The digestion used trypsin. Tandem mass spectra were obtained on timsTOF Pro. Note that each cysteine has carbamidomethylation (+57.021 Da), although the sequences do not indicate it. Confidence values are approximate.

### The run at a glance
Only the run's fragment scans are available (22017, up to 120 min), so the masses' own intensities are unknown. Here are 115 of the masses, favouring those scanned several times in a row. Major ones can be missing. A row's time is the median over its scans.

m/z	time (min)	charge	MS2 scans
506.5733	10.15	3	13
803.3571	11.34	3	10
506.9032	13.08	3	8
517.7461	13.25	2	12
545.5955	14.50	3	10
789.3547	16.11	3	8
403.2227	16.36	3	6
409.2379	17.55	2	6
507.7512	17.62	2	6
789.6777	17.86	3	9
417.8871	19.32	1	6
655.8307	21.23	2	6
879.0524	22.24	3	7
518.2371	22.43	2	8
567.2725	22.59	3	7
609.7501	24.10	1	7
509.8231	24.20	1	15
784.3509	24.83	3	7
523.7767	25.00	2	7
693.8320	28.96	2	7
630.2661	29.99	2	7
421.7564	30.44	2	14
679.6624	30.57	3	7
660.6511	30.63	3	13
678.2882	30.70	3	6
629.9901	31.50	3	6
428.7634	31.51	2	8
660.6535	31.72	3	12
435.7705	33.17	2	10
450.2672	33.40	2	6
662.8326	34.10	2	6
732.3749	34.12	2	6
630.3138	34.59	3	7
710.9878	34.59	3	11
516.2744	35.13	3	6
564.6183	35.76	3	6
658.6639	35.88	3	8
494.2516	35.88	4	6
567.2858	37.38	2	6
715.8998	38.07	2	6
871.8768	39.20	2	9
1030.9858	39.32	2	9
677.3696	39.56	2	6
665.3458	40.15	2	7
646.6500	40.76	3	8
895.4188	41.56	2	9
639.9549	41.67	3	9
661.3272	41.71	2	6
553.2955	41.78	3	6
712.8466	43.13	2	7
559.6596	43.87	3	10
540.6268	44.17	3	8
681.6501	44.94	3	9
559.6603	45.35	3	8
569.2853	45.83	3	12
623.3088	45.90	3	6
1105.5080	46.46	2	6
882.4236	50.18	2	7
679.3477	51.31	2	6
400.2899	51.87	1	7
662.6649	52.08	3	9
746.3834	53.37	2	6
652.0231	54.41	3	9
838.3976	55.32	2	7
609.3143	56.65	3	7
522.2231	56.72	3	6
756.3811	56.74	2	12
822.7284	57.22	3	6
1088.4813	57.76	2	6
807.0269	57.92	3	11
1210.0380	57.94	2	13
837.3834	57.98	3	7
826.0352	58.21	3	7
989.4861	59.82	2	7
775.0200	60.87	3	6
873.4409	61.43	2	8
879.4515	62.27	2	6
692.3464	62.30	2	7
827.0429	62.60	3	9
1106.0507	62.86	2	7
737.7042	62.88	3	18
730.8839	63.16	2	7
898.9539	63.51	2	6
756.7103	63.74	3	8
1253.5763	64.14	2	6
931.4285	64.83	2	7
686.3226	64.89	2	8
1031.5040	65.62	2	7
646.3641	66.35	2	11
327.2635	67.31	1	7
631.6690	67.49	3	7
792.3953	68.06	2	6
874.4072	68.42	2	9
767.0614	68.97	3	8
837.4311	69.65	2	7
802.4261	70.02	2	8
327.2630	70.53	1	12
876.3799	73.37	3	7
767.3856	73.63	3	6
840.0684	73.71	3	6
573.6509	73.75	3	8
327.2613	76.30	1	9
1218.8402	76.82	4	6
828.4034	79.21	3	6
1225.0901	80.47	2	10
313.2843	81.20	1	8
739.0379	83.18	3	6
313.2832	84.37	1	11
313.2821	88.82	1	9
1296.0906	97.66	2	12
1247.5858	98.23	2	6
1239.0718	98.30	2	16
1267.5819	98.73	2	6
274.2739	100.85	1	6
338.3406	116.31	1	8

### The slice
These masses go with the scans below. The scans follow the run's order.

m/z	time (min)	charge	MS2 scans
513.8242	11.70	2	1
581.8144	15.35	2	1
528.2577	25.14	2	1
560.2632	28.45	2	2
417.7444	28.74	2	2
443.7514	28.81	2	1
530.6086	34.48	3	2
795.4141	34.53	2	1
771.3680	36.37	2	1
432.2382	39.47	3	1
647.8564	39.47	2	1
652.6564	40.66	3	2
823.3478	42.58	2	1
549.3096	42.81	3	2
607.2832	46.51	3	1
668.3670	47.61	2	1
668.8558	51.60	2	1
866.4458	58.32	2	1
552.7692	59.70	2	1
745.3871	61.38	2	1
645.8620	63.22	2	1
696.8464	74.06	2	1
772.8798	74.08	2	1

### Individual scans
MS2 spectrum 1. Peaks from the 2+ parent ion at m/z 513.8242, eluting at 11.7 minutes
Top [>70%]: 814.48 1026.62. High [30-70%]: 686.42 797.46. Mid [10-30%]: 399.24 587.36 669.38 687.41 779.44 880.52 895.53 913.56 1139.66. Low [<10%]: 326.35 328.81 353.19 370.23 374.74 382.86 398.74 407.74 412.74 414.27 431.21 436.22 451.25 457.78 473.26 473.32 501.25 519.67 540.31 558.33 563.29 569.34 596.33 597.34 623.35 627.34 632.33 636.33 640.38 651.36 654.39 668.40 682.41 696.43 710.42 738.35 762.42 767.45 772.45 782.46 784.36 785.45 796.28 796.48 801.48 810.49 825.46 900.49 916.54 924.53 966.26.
Fragment annotation: {"y(7)-NH3++": 399.24, "y(7)++": 407.74, "y(4)+": 473.32, "y(5)+": 587.36, "y(6)+": 686.42, "b(6)+": 710.42, "y(7)-NH3+": 797.46, "y(7)+": 814.48, "b(8)+": 880.52, "y(8)+": 913.56}
Interpretation: LVQVNRVAK
Reliability: 98%

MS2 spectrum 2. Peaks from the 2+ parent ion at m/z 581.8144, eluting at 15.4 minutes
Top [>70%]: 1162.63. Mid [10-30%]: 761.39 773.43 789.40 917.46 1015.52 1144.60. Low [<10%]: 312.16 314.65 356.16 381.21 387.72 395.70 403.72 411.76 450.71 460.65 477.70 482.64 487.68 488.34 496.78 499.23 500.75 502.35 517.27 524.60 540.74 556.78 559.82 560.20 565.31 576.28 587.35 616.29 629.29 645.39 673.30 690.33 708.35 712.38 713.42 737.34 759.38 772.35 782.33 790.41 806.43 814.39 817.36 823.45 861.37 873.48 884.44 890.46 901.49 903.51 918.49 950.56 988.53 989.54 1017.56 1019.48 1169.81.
Fragment annotation: {"b(5)+": 576.28, "y(5)+": 587.35, "b(6)-NH3+": 673.30, "b(6)+": 690.33, "b(7)+": 789.40, "b(8)+": 917.46, "p+": 1162.63}
Interpretation: GNRFTNVQVK
Reliability: 90%

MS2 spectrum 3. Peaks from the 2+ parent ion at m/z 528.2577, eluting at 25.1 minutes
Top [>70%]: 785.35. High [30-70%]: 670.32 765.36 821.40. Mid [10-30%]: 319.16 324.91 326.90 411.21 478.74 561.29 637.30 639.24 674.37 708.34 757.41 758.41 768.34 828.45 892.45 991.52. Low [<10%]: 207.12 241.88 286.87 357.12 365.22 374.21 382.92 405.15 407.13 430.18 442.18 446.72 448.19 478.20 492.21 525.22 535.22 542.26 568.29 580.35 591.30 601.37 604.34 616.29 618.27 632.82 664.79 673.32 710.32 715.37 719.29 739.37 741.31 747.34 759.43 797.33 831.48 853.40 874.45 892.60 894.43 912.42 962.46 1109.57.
Fragment annotation: {"a(2)+": 207.12, "y(3)+": 319.16, "int. M[Oxidation]II": 374.21, "y(7)++": 411.21, "y(4)-H2O+": 430.18, "y(8)++": 446.72, "y(5)+": 561.29, "y(6)+": 674.37, "y(7)+": 821.40, "y(8)-CH4SO+": 828.45, "y(8)-H2O+": 874.45, "y(8)+": 892.45}
Interpretation: YAM[Oxidation]IIEDGK
Reliability: 98%

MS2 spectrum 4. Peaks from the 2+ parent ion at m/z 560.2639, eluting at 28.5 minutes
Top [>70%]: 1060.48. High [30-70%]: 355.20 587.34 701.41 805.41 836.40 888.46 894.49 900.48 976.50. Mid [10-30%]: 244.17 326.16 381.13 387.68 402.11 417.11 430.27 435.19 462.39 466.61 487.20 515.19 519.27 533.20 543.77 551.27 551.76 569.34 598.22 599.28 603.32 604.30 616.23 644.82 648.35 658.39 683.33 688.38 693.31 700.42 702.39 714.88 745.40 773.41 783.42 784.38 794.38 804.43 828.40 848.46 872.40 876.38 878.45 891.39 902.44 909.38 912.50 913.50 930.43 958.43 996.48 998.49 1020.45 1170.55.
Fragment annotation: no ion series assigned
Interpretation: unknown

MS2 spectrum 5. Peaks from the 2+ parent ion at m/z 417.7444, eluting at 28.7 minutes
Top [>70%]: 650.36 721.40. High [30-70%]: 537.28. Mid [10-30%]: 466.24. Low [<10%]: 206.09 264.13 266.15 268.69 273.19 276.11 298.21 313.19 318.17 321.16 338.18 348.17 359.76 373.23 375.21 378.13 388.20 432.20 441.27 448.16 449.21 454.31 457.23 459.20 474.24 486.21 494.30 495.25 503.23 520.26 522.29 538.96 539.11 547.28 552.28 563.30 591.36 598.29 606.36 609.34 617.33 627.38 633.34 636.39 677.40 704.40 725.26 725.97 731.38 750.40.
Fragment annotation: {"b(3)+": 298.21, "y(2)-NH3+": 321.16, "y(2)+": 338.18, "y(3)-NH3+": 449.21, "y(3)+": 466.24, "y(4)+": 537.28, "y(5)-NH3+": 633.34, "y(5)+": 650.36, "y(6)+": 721.40}
Interpretation: LALAQYR
Reliability: 99%

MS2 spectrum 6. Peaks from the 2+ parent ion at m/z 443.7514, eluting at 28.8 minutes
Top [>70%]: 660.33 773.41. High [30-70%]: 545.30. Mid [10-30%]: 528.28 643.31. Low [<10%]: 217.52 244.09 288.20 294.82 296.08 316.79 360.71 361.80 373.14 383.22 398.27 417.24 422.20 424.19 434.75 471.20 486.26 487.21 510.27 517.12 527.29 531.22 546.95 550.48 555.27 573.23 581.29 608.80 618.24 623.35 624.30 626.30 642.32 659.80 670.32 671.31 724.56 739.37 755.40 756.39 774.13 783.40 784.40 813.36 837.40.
Fragment annotation: {"int. DQ": 244.09, "y(2)+": 288.20, "int. DQE": 373.14, "y(3)+": 417.24, "p-H2O++": 434.75, "y(4)-H2O+": 527.29, "y(4)-NH3+": 528.28, "y(4)+": 545.30, "b(5)-H2O+": 581.29, "y(5)-H2O+": 642.32, "y(5)+": 660.33, "y(6)-H2O+": 755.40, "y(6)-NH3+": 756.39, "y(6)+": 773.41}
Interpretation: ILDQELR
Reliability: 99%

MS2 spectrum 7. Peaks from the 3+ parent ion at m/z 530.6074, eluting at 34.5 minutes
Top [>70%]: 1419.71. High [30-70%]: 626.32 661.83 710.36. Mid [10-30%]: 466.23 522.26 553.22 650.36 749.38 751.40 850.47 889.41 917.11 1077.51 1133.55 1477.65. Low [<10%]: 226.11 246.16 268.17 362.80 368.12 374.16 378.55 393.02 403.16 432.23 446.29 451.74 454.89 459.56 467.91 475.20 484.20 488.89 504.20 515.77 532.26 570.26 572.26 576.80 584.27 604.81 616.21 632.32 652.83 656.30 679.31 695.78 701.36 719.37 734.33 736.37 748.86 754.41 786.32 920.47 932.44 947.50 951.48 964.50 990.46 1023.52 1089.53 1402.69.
Fragment annotation: {"y(2)+": 246.16, "b(3)+": 268.17, "y(4)+": 522.26, "b(7)+": 626.32, "y(5)+": 650.36, "y(12)-H2O++": 652.83, "y(12)++": 661.83, "y(13)-H2O++": 701.36, "y(13)++": 710.36, "y(6)+": 751.40, "y(7)+": 850.47, "y(8)-NH3+": 947.50, "y(8)+": 964.50, "y(10)-NH3+": 1133.55, "y(13)-NH3+": 1402.69, "y(13)+": 1419.71}
Interpretation: AVPATADNVTKFEAR
Reliability: 99%

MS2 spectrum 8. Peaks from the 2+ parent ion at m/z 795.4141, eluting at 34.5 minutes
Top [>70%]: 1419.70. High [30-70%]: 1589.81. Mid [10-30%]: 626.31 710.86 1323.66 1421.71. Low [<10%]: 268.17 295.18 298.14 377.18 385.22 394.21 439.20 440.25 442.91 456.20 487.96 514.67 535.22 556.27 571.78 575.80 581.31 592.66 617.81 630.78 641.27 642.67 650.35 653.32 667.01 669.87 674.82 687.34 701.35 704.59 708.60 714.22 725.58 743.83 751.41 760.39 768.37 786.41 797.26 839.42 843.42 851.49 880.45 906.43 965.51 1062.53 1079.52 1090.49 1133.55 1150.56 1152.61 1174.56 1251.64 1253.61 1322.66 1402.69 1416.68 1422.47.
The same neutral mass as scan 7, in a different charge state and at about the same time. The peaks in common include that scan's b(3)+, b(7)+, y(5)+, y(6)+ and y(13)+.
Fragment annotation: {"b(3)+": 268.17, "b(5)+": 440.25, "y(10)++": 575.80, "y(11)-NH3++": 617.81, "b(7)+": 626.31, "y(5)+": 650.35, "y(12)-NH3++": 653.32, "y(13)-H2O++": 701.35, "y(6)+": 751.41, "p-H2O++": 786.41, "b(9)+": 839.42, "y(9)-NH3+": 1062.53, "y(10)-NH3+": 1133.55, "y(10)+": 1150.56, "y(11)+": 1251.64, "y(12)+": 1322.66, "y(12)+ isotope": 1323.66, "y(13)-NH3+": 1402.69, "y(13)+": 1419.70}
Interpretation: AVPATADNVTKFEAR
Reliability: 99%

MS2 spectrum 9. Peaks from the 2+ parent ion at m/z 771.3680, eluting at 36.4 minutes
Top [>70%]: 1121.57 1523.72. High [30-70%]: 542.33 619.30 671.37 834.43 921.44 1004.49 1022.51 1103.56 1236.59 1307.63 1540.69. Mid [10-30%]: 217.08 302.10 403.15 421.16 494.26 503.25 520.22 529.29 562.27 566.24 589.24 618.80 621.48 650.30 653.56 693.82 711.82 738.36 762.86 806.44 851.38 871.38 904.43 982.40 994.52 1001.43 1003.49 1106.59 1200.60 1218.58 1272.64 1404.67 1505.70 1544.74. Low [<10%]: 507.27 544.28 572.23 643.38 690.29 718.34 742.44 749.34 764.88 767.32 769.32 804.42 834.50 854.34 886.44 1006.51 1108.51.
Fragment annotation: {"y(2)-H2O+": 217.08, "int. DAD": 302.10, "y(4)-H2O+": 403.15, "y(4)+": 421.16, "b(10)-NH3++": 503.25, "y(5)+": 520.22, "b(6)+": 542.33, "b(12)++": 618.80, "a(7)+": 643.38, "b(7)+": 671.37, "y(7)-H2O+": 690.29, "b(14)++": 711.82, "p-NH3++": 762.86, "b(8)+": 834.43, "y(8)+": 871.38, "b(9)-NH3+": 904.43, "b(9)+": 921.44, "y(9)-H2O+": 982.40, "a(10)+": 994.52, "b(10)-H2O+": 1004.49, "b(10)+": 1022.51, "b(11)-H2O+": 1103.56, "b(11)+": 1121.57, "b(12)-H2O+": 1218.58, "b(12)+": 1236.59, "b(13)+": 1307.63, "b(14)-H2O+": 1404.67}
Interpretation: KASVGVEYSTVDADT
Reliability: 99%

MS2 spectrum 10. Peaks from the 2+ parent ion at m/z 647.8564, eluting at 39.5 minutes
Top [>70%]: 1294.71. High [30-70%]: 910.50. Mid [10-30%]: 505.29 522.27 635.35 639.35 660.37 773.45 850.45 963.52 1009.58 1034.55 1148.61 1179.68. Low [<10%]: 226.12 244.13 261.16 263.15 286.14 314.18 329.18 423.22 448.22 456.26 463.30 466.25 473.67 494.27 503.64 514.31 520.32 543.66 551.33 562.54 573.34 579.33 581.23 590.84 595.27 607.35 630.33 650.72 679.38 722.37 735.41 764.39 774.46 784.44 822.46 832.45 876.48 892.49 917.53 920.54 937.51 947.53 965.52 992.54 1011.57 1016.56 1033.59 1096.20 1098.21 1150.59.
Fragment annotation: {"y(2)-NH3+": 244.13, "y(2)+": 261.16, "b(3)+": 286.14, "y(3)-H2O+": 314.18, "int. LVHI": 463.30, "a(5)+": 494.27, "y(9)++": 505.29, "b(5)+": 522.27, "y(5)+": 573.34, "a(6)+": 607.35, "b(6)+": 635.35, "p-NH3++": 639.35, "y(6)+": 660.37, "b(7)+": 722.37, "y(7)+": 773.45, "b(8)-H2O+": 832.45, "b(8)+": 850.45, "y(8)-H2O+": 892.49, "y(8)+": 910.50, "b(9)+": 963.52, "y(9)-NH3+": 992.54, "y(9)+": 1009.58, "b(10)-H2O+": 1016.56, "b(10)+": 1034.55, "b(11)+": 1148.61, "y(11)+": 1179.68, "p+": 1294.71}
Interpretation: DGLVHISQIANK
Reliability: 99%

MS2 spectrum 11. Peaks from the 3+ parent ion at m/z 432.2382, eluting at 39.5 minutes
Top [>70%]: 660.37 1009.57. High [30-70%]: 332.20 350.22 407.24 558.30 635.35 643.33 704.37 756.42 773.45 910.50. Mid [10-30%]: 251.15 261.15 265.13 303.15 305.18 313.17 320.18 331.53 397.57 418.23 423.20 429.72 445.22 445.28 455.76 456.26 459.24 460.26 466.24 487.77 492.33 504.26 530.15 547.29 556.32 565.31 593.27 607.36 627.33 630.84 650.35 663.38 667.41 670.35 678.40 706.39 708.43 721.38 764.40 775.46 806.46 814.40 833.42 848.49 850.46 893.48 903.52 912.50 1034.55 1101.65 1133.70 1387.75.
The same neutral mass as scan 10, in a different charge state and at about the same time. The peaks in common include that scan's b(6)+, b(10)+, y(2)+, y(6)+, y(7)+, y(8)+ and y(9)+.
Fragment annotation: {"int. HI": 251.15, "y(2)+": 261.15, "y(3)+": 332.20, "int. GLVH": 407.24, "y(4)+": 445.28, "y(8)++": 455.76, "int. HISQ": 466.24, "b(5)-H2O+": 504.26, "y(5)-NH3+": 556.32, "a(6)+": 607.36, "b(6)+": 635.35, "y(6)-NH3+": 643.33, "y(6)+": 660.37, "b(7)-H2O+": 704.37, "y(7)-NH3+": 756.42, "y(7)+": 773.45, "b(8)-NH3+": 833.42, "y(8)-NH3+": 893.48, "y(8)+": 910.50, "y(9)+": 1009.57, "b(10)+": 1034.55}
Interpretation: DGLVHISQIANK
Reliability: 99%

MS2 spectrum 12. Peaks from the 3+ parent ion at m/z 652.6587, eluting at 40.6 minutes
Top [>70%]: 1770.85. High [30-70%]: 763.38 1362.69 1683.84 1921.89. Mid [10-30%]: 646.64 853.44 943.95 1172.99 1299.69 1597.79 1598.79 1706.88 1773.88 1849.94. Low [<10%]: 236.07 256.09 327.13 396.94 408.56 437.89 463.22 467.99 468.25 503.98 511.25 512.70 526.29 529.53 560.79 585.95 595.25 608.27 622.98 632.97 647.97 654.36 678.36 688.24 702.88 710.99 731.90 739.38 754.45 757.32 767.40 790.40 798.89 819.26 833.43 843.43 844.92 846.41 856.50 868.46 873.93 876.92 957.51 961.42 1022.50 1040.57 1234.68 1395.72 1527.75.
Fragment annotation: no ion series assigned
Interpretation: no reliable match

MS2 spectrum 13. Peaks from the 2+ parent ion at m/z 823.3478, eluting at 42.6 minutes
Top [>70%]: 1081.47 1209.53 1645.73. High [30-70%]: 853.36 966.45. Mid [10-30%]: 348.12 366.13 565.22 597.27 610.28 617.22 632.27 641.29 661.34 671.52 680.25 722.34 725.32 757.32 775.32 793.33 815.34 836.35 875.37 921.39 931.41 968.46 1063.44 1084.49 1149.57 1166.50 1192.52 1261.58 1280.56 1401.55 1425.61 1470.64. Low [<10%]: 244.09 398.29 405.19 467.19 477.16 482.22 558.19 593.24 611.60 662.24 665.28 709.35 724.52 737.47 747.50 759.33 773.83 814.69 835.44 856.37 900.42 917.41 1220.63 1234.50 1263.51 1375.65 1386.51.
Fragment annotation: {"int. QD": 244.09, "b(3)-H2O+": 348.12, "b(3)+": 366.13, "y(4)+": 482.22, "b(5)+": 565.22, "y(5)-NH3+": 593.24, "y(5)+": 610.28, "b(6)-H2O+": 662.24, "b(6)+": 680.25, "y(6)+": 725.32, "y(13)-NH3++": 757.32, "b(7)-H2O+": 775.32, "b(7)+": 793.33, "y(7)-NH3+": 836.35, "y(7)+": 853.36, "b(8)+": 921.39, "y(8)+": 966.45, "y(9)+": 1081.47, "y(10)-NH3+": 1192.52, "y(10)+": 1209.53, "y(11)+": 1280.56, "y(12)-H2O+": 1425.61}
Interpretation: DSYAQDLQDQYGDK
Reliability: 99%

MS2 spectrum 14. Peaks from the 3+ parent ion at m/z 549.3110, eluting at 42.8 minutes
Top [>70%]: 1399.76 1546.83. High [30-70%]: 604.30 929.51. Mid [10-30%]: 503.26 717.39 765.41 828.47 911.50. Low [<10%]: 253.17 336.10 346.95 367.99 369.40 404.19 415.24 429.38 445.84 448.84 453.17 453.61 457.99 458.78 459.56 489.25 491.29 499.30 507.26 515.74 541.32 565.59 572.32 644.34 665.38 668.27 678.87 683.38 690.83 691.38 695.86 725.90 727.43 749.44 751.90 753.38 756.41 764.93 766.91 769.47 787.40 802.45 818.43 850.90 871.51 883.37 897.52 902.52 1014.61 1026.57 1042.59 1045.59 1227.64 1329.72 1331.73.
Fragment annotation: {"y(3)+": 404.19, "b(4)-NH3+": 499.30, "y(4)+": 503.26, "b(11)++": 572.32, "y(5)+": 604.30, "b(13)++": 678.87, "y(13)-H2O++": 691.38, "y(6)+": 717.39, "y(14)-H2O++": 764.93, "y(14)-NH3++": 765.41, "y(7)+": 818.43, "b(8)+": 828.47, "b(9)-H2O+": 911.50, "b(9)+": 929.51, "a(10)+": 1014.61, "b(10)+": 1042.59, "y(13)+": 1399.76, "y(14)+": 1546.83}
Interpretation: VFLRPGTGTITVNDR
Reliability: 90%

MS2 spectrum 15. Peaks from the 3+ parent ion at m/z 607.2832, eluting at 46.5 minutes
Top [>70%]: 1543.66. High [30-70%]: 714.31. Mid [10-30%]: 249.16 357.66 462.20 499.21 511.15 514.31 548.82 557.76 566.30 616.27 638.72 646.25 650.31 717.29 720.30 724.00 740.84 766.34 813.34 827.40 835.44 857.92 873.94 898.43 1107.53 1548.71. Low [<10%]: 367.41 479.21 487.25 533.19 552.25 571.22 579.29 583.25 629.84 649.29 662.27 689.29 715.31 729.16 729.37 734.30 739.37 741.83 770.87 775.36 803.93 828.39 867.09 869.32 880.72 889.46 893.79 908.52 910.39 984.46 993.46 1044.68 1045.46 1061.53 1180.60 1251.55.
Fragment annotation: {"a(2)+": 249.16, "y(6)++": 357.66, "y(5)-CH4SO+": 487.25, "int. PSGEQ": 499.21, "int. PSGEQM[Oxidation]": 646.25, "y(6)-CH4SO+": 650.31, "y(6)+": 714.31, "y(13)-NH3++": 715.31, "b(7)+": 775.36, "y(7)+": 827.40, "y(8)+": 898.43, "y(9)+": 1045.46, "b(11)-H2O+": 1251.55, "y(14)+": 1543.66}
Interpretation: YIPSGEQM[Oxidation]AIYDAAM[Oxidation]K
Reliability: 90%

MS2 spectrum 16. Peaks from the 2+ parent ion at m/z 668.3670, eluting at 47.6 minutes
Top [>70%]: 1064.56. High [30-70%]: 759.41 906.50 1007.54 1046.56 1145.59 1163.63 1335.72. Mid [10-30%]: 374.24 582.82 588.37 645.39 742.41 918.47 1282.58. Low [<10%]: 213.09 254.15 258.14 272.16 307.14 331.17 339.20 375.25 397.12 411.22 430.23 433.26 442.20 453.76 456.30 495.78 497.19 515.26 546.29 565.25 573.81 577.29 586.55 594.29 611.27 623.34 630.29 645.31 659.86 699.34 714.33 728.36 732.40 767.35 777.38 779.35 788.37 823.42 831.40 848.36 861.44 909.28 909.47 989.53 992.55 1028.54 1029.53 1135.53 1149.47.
Fragment annotation: {"b(3)-H2O+": 254.15, "int. VGT": 258.14, "b(3)+": 272.16, "y(4)+": 374.24, "b(5)+": 430.23, "y(9)++": 453.76, "y(12)-NH3++": 573.81, "b(6)+": 577.29, "y(6)+": 588.37, "y(7)+": 645.39, "p-NH3++": 659.86, "y(8)-NH3+": 742.41, "b(9)-H2O+": 831.40, "y(9)+": 906.50, "y(10)-H2O+": 989.53, "y(10)+": 1007.54, "y(11)-H2O+": 1046.56, "y(11)+": 1064.56, "y(12)+": 1163.63, "p+": 1335.72}
Interpretation: TAVGTFNGTLAGVK
Reliability: 99%

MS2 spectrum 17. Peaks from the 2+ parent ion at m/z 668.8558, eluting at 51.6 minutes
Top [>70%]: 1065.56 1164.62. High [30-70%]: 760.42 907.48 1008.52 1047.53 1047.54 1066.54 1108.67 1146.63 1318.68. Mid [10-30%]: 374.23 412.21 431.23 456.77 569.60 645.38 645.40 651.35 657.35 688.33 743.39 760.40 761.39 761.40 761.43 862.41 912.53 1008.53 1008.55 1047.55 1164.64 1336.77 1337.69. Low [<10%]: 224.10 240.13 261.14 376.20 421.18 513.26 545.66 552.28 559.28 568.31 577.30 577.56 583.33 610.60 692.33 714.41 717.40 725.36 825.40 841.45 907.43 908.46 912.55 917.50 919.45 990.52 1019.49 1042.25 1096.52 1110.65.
Relative to scan 16, this peptide measures about 0.98 Da heavier. Recurring here: that scan's b(6)+ and y(7)+. Moved by the same mass: that scan's y(9)+ to 907.48, y(10)+ to 1008.53, y(11)+ to 1065.56, y(12)+ to 1164.62.
Fragment annotation: {"b(5)-H2O+": 412.21, "b(6)+": 577.30, "y(7)+": 645.40, "b(7)+": 692.33, "y(8)-NH3+": 743.39, "y(8)+": 760.42, "y(9)+": 907.48, "y(10)-H2O+": 990.52, "y(10)+": 1008.53, "y(11)-H2O+": 1047.55, "y(11)+": 1065.56, "y(12)-H2O+": 1146.63, "y(12)+": 1164.62}
Interpretation: TAVGTFN[Deamidated]GTLAGVK
Reliability: 90%

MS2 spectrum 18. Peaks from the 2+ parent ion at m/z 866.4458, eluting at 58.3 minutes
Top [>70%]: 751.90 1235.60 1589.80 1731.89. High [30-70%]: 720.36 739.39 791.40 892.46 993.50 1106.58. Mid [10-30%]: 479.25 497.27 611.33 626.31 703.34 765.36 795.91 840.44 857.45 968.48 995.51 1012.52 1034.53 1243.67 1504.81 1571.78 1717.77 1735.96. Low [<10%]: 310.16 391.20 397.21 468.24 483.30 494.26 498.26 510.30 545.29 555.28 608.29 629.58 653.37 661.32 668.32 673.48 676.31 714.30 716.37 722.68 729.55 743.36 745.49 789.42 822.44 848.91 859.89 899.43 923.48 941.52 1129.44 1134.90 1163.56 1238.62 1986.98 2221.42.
Fragment annotation: {"b(6)-H2O+": 479.25, "y(4)+": 494.26, "b(6)+": 497.27, "b(7)-H2O+": 608.29, "b(7)+": 626.31, "y(6)-NH3+": 703.34, "y(6)+": 720.36, "b(8)+": 739.39, "y(14)++": 751.90, "y(7)+": 791.40, "b(9)-H2O+": 822.44, "b(9)+": 840.44, "p-H2O++": 857.45, "y(8)+": 892.46, "b(10)-H2O+": 923.48, "y(9)+": 993.50, "b(11)+": 1012.52, "y(10)+": 1106.58, "y(11)+": 1235.60, "b(13)+": 1238.62, "y(15)-H2O+": 1571.78, "y(15)+": 1589.80, "p+": 1731.89}
Interpretation: AASPGIELTTAPEGYVR
Reliability: 99%

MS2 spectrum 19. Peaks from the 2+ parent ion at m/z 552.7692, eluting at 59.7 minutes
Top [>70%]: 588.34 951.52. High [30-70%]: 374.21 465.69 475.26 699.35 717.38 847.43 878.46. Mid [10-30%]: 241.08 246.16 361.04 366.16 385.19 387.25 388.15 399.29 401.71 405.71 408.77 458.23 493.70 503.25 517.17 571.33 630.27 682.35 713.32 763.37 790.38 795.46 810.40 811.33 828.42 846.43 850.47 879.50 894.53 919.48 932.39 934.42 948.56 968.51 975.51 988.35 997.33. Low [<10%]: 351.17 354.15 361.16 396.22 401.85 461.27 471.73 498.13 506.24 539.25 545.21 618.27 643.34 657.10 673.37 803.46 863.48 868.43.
Fragment annotation: {"y(2)+": 246.16, "y(3)+": 374.21, "b(3)+": 388.15, "y(4)-NH3+": 458.23, "y(4)+": 475.26, "y(5)+": 588.34, "b(5)+": 630.27, "b(6)-H2O+": 713.32, "y(6)+": 717.38, "y(7)-H2O+": 828.42, "y(7)+": 846.43, "y(8)-H2O+": 975.51}
Interpretation: [Gln->pyro-Glu]-QFEELTQAR
Reliability: 99%

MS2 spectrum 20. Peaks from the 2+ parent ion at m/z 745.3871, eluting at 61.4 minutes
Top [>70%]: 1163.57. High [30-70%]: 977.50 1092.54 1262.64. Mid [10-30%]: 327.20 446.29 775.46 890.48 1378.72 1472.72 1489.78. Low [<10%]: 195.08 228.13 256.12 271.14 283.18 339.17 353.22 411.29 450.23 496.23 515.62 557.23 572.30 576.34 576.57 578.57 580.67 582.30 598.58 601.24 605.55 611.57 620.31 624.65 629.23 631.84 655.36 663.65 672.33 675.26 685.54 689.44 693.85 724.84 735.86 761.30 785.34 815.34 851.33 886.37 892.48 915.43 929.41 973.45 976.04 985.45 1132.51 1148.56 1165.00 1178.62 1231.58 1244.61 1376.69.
Fragment annotation: {"b(2)+": 228.13, "b(3)+": 327.20, "y(4)+": 446.29, "b(5)-NH3+": 496.23, "y(11)++": 582.30, "y(12)++": 631.84, "y(7)+": 775.46, "b(8)-NH3+": 785.34, "y(8)+": 890.48, "b(9)+": 915.43, "y(9)+": 977.50, "y(10)+": 1092.54, "y(11)+": 1163.57, "y(12)-H2O+": 1244.61, "y(12)+": 1262.64, "y(13)+": 1376.69}
Interpretation: LNVADSDSIESVIK
Reliability: 99%

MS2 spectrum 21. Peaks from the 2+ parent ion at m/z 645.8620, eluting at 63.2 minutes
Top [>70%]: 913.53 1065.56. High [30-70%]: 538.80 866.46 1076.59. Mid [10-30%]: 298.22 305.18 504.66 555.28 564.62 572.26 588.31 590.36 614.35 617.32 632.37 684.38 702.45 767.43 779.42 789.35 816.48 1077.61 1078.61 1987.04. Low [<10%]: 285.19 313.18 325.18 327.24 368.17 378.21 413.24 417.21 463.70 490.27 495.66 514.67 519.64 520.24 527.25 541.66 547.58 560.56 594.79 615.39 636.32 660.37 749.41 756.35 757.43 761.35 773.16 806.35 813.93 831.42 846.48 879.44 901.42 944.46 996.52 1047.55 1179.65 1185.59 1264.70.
Fragment annotation: {"b(3)+": 378.21, "y(9)++": 538.80, "b(5)-NH3+": 572.26, "b(6)-H2O+": 684.38, "y(6)+": 702.45, "y(7)+": 816.48, "y(8)+": 913.53, "y(9)+": 1076.59}
Interpretation: TLYPNIVETIK
Reliability: 90%

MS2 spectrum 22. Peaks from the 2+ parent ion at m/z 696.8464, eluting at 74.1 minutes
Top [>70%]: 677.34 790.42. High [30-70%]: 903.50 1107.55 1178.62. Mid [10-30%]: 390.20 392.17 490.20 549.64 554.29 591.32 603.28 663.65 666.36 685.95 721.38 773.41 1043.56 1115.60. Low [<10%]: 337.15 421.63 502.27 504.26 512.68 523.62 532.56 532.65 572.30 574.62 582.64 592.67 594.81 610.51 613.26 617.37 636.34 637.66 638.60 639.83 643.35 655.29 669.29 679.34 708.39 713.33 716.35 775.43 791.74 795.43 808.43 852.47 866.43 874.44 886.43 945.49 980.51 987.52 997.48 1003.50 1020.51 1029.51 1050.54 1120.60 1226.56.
Fragment annotation: {"y(3)+": 390.20, "b(5)+": 490.20, "y(10)++": 554.29, "y(5)-H2O+": 572.30, "b(6)+": 603.28, "y(6)+": 677.34, "b(7)+": 716.35, "y(7)-NH3+": 773.41, "y(7)+": 790.42, "y(8)+": 903.50, "b(10)+": 1003.50, "y(9)+": 1050.54, "y(10)+": 1107.55, "y(11)+": 1178.62}
Interpretation: DVAGM[Oxidation]IISSIENK
Reliability: 99%

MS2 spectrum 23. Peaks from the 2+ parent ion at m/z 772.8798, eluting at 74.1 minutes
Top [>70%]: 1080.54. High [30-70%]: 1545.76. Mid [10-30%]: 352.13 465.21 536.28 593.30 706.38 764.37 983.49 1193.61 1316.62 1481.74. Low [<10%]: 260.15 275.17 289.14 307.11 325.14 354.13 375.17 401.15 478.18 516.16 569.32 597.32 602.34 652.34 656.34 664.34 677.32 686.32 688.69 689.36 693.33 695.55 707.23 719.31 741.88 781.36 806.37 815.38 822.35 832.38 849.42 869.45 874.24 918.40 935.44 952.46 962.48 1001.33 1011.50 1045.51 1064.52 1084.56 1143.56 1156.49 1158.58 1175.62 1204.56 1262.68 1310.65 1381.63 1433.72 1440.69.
Fragment annotation: {"y(3)+": 275.17, "b(3)+": 352.13, "y(5)+": 536.28, "y(6)+": 593.30, "y(11)++": 597.32, "y(7)-NH3+": 689.36, "y(7)+": 706.38, "p-NH3++": 764.37, "b(7)-NH3+": 822.35, "y(8)+": 869.45, "b(8)-NH3+": 935.44, "b(8)+": 952.46, "y(9)+": 983.49, "y(10)+": 1080.54, "y(11)+": 1193.61, "b(13)-NH3+": 1381.63}
Interpretation: M[Oxidation]GFLPNYIGFNAGK
Reliability: 99%

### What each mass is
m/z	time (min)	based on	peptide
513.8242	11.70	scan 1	LVQVNRVAK
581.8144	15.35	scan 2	GNRFTNVQVK
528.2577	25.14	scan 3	YAM[Oxidation]IIEDGK
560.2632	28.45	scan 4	unknown
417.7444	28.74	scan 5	LALAQYR
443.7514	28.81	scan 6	ILDQELR
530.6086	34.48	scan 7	AVPATADNVTKFEAR
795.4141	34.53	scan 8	AVPATADNVTKFEAR
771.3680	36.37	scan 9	KASVGVEYSTVDADT
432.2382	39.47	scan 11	DGLVHISQIANK
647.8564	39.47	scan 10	DGLVHISQIANK
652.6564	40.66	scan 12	unknown
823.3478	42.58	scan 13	DSYAQDLQDQYGDK
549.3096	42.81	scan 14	VFLRPGTGTITVNDR
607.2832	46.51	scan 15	YIPSGEQM[Oxidation]AIYDAAM[Oxidation]K
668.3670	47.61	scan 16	TAVGTFNGTLAGVK
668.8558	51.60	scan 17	TAVGTFN[Deamidated]GTLAGVK
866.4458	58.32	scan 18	AASPGIELTTAPEGYVR
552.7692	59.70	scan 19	[Gln->pyro-Glu]-QFEELTQAR
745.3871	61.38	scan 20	LNVADSDSIESVIK
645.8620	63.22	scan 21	TLYPNIVETIK
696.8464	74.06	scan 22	DVAGM[Oxidation]IISSIENK
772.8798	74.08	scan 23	M[Oxidation]GFLPNYIGFNAGK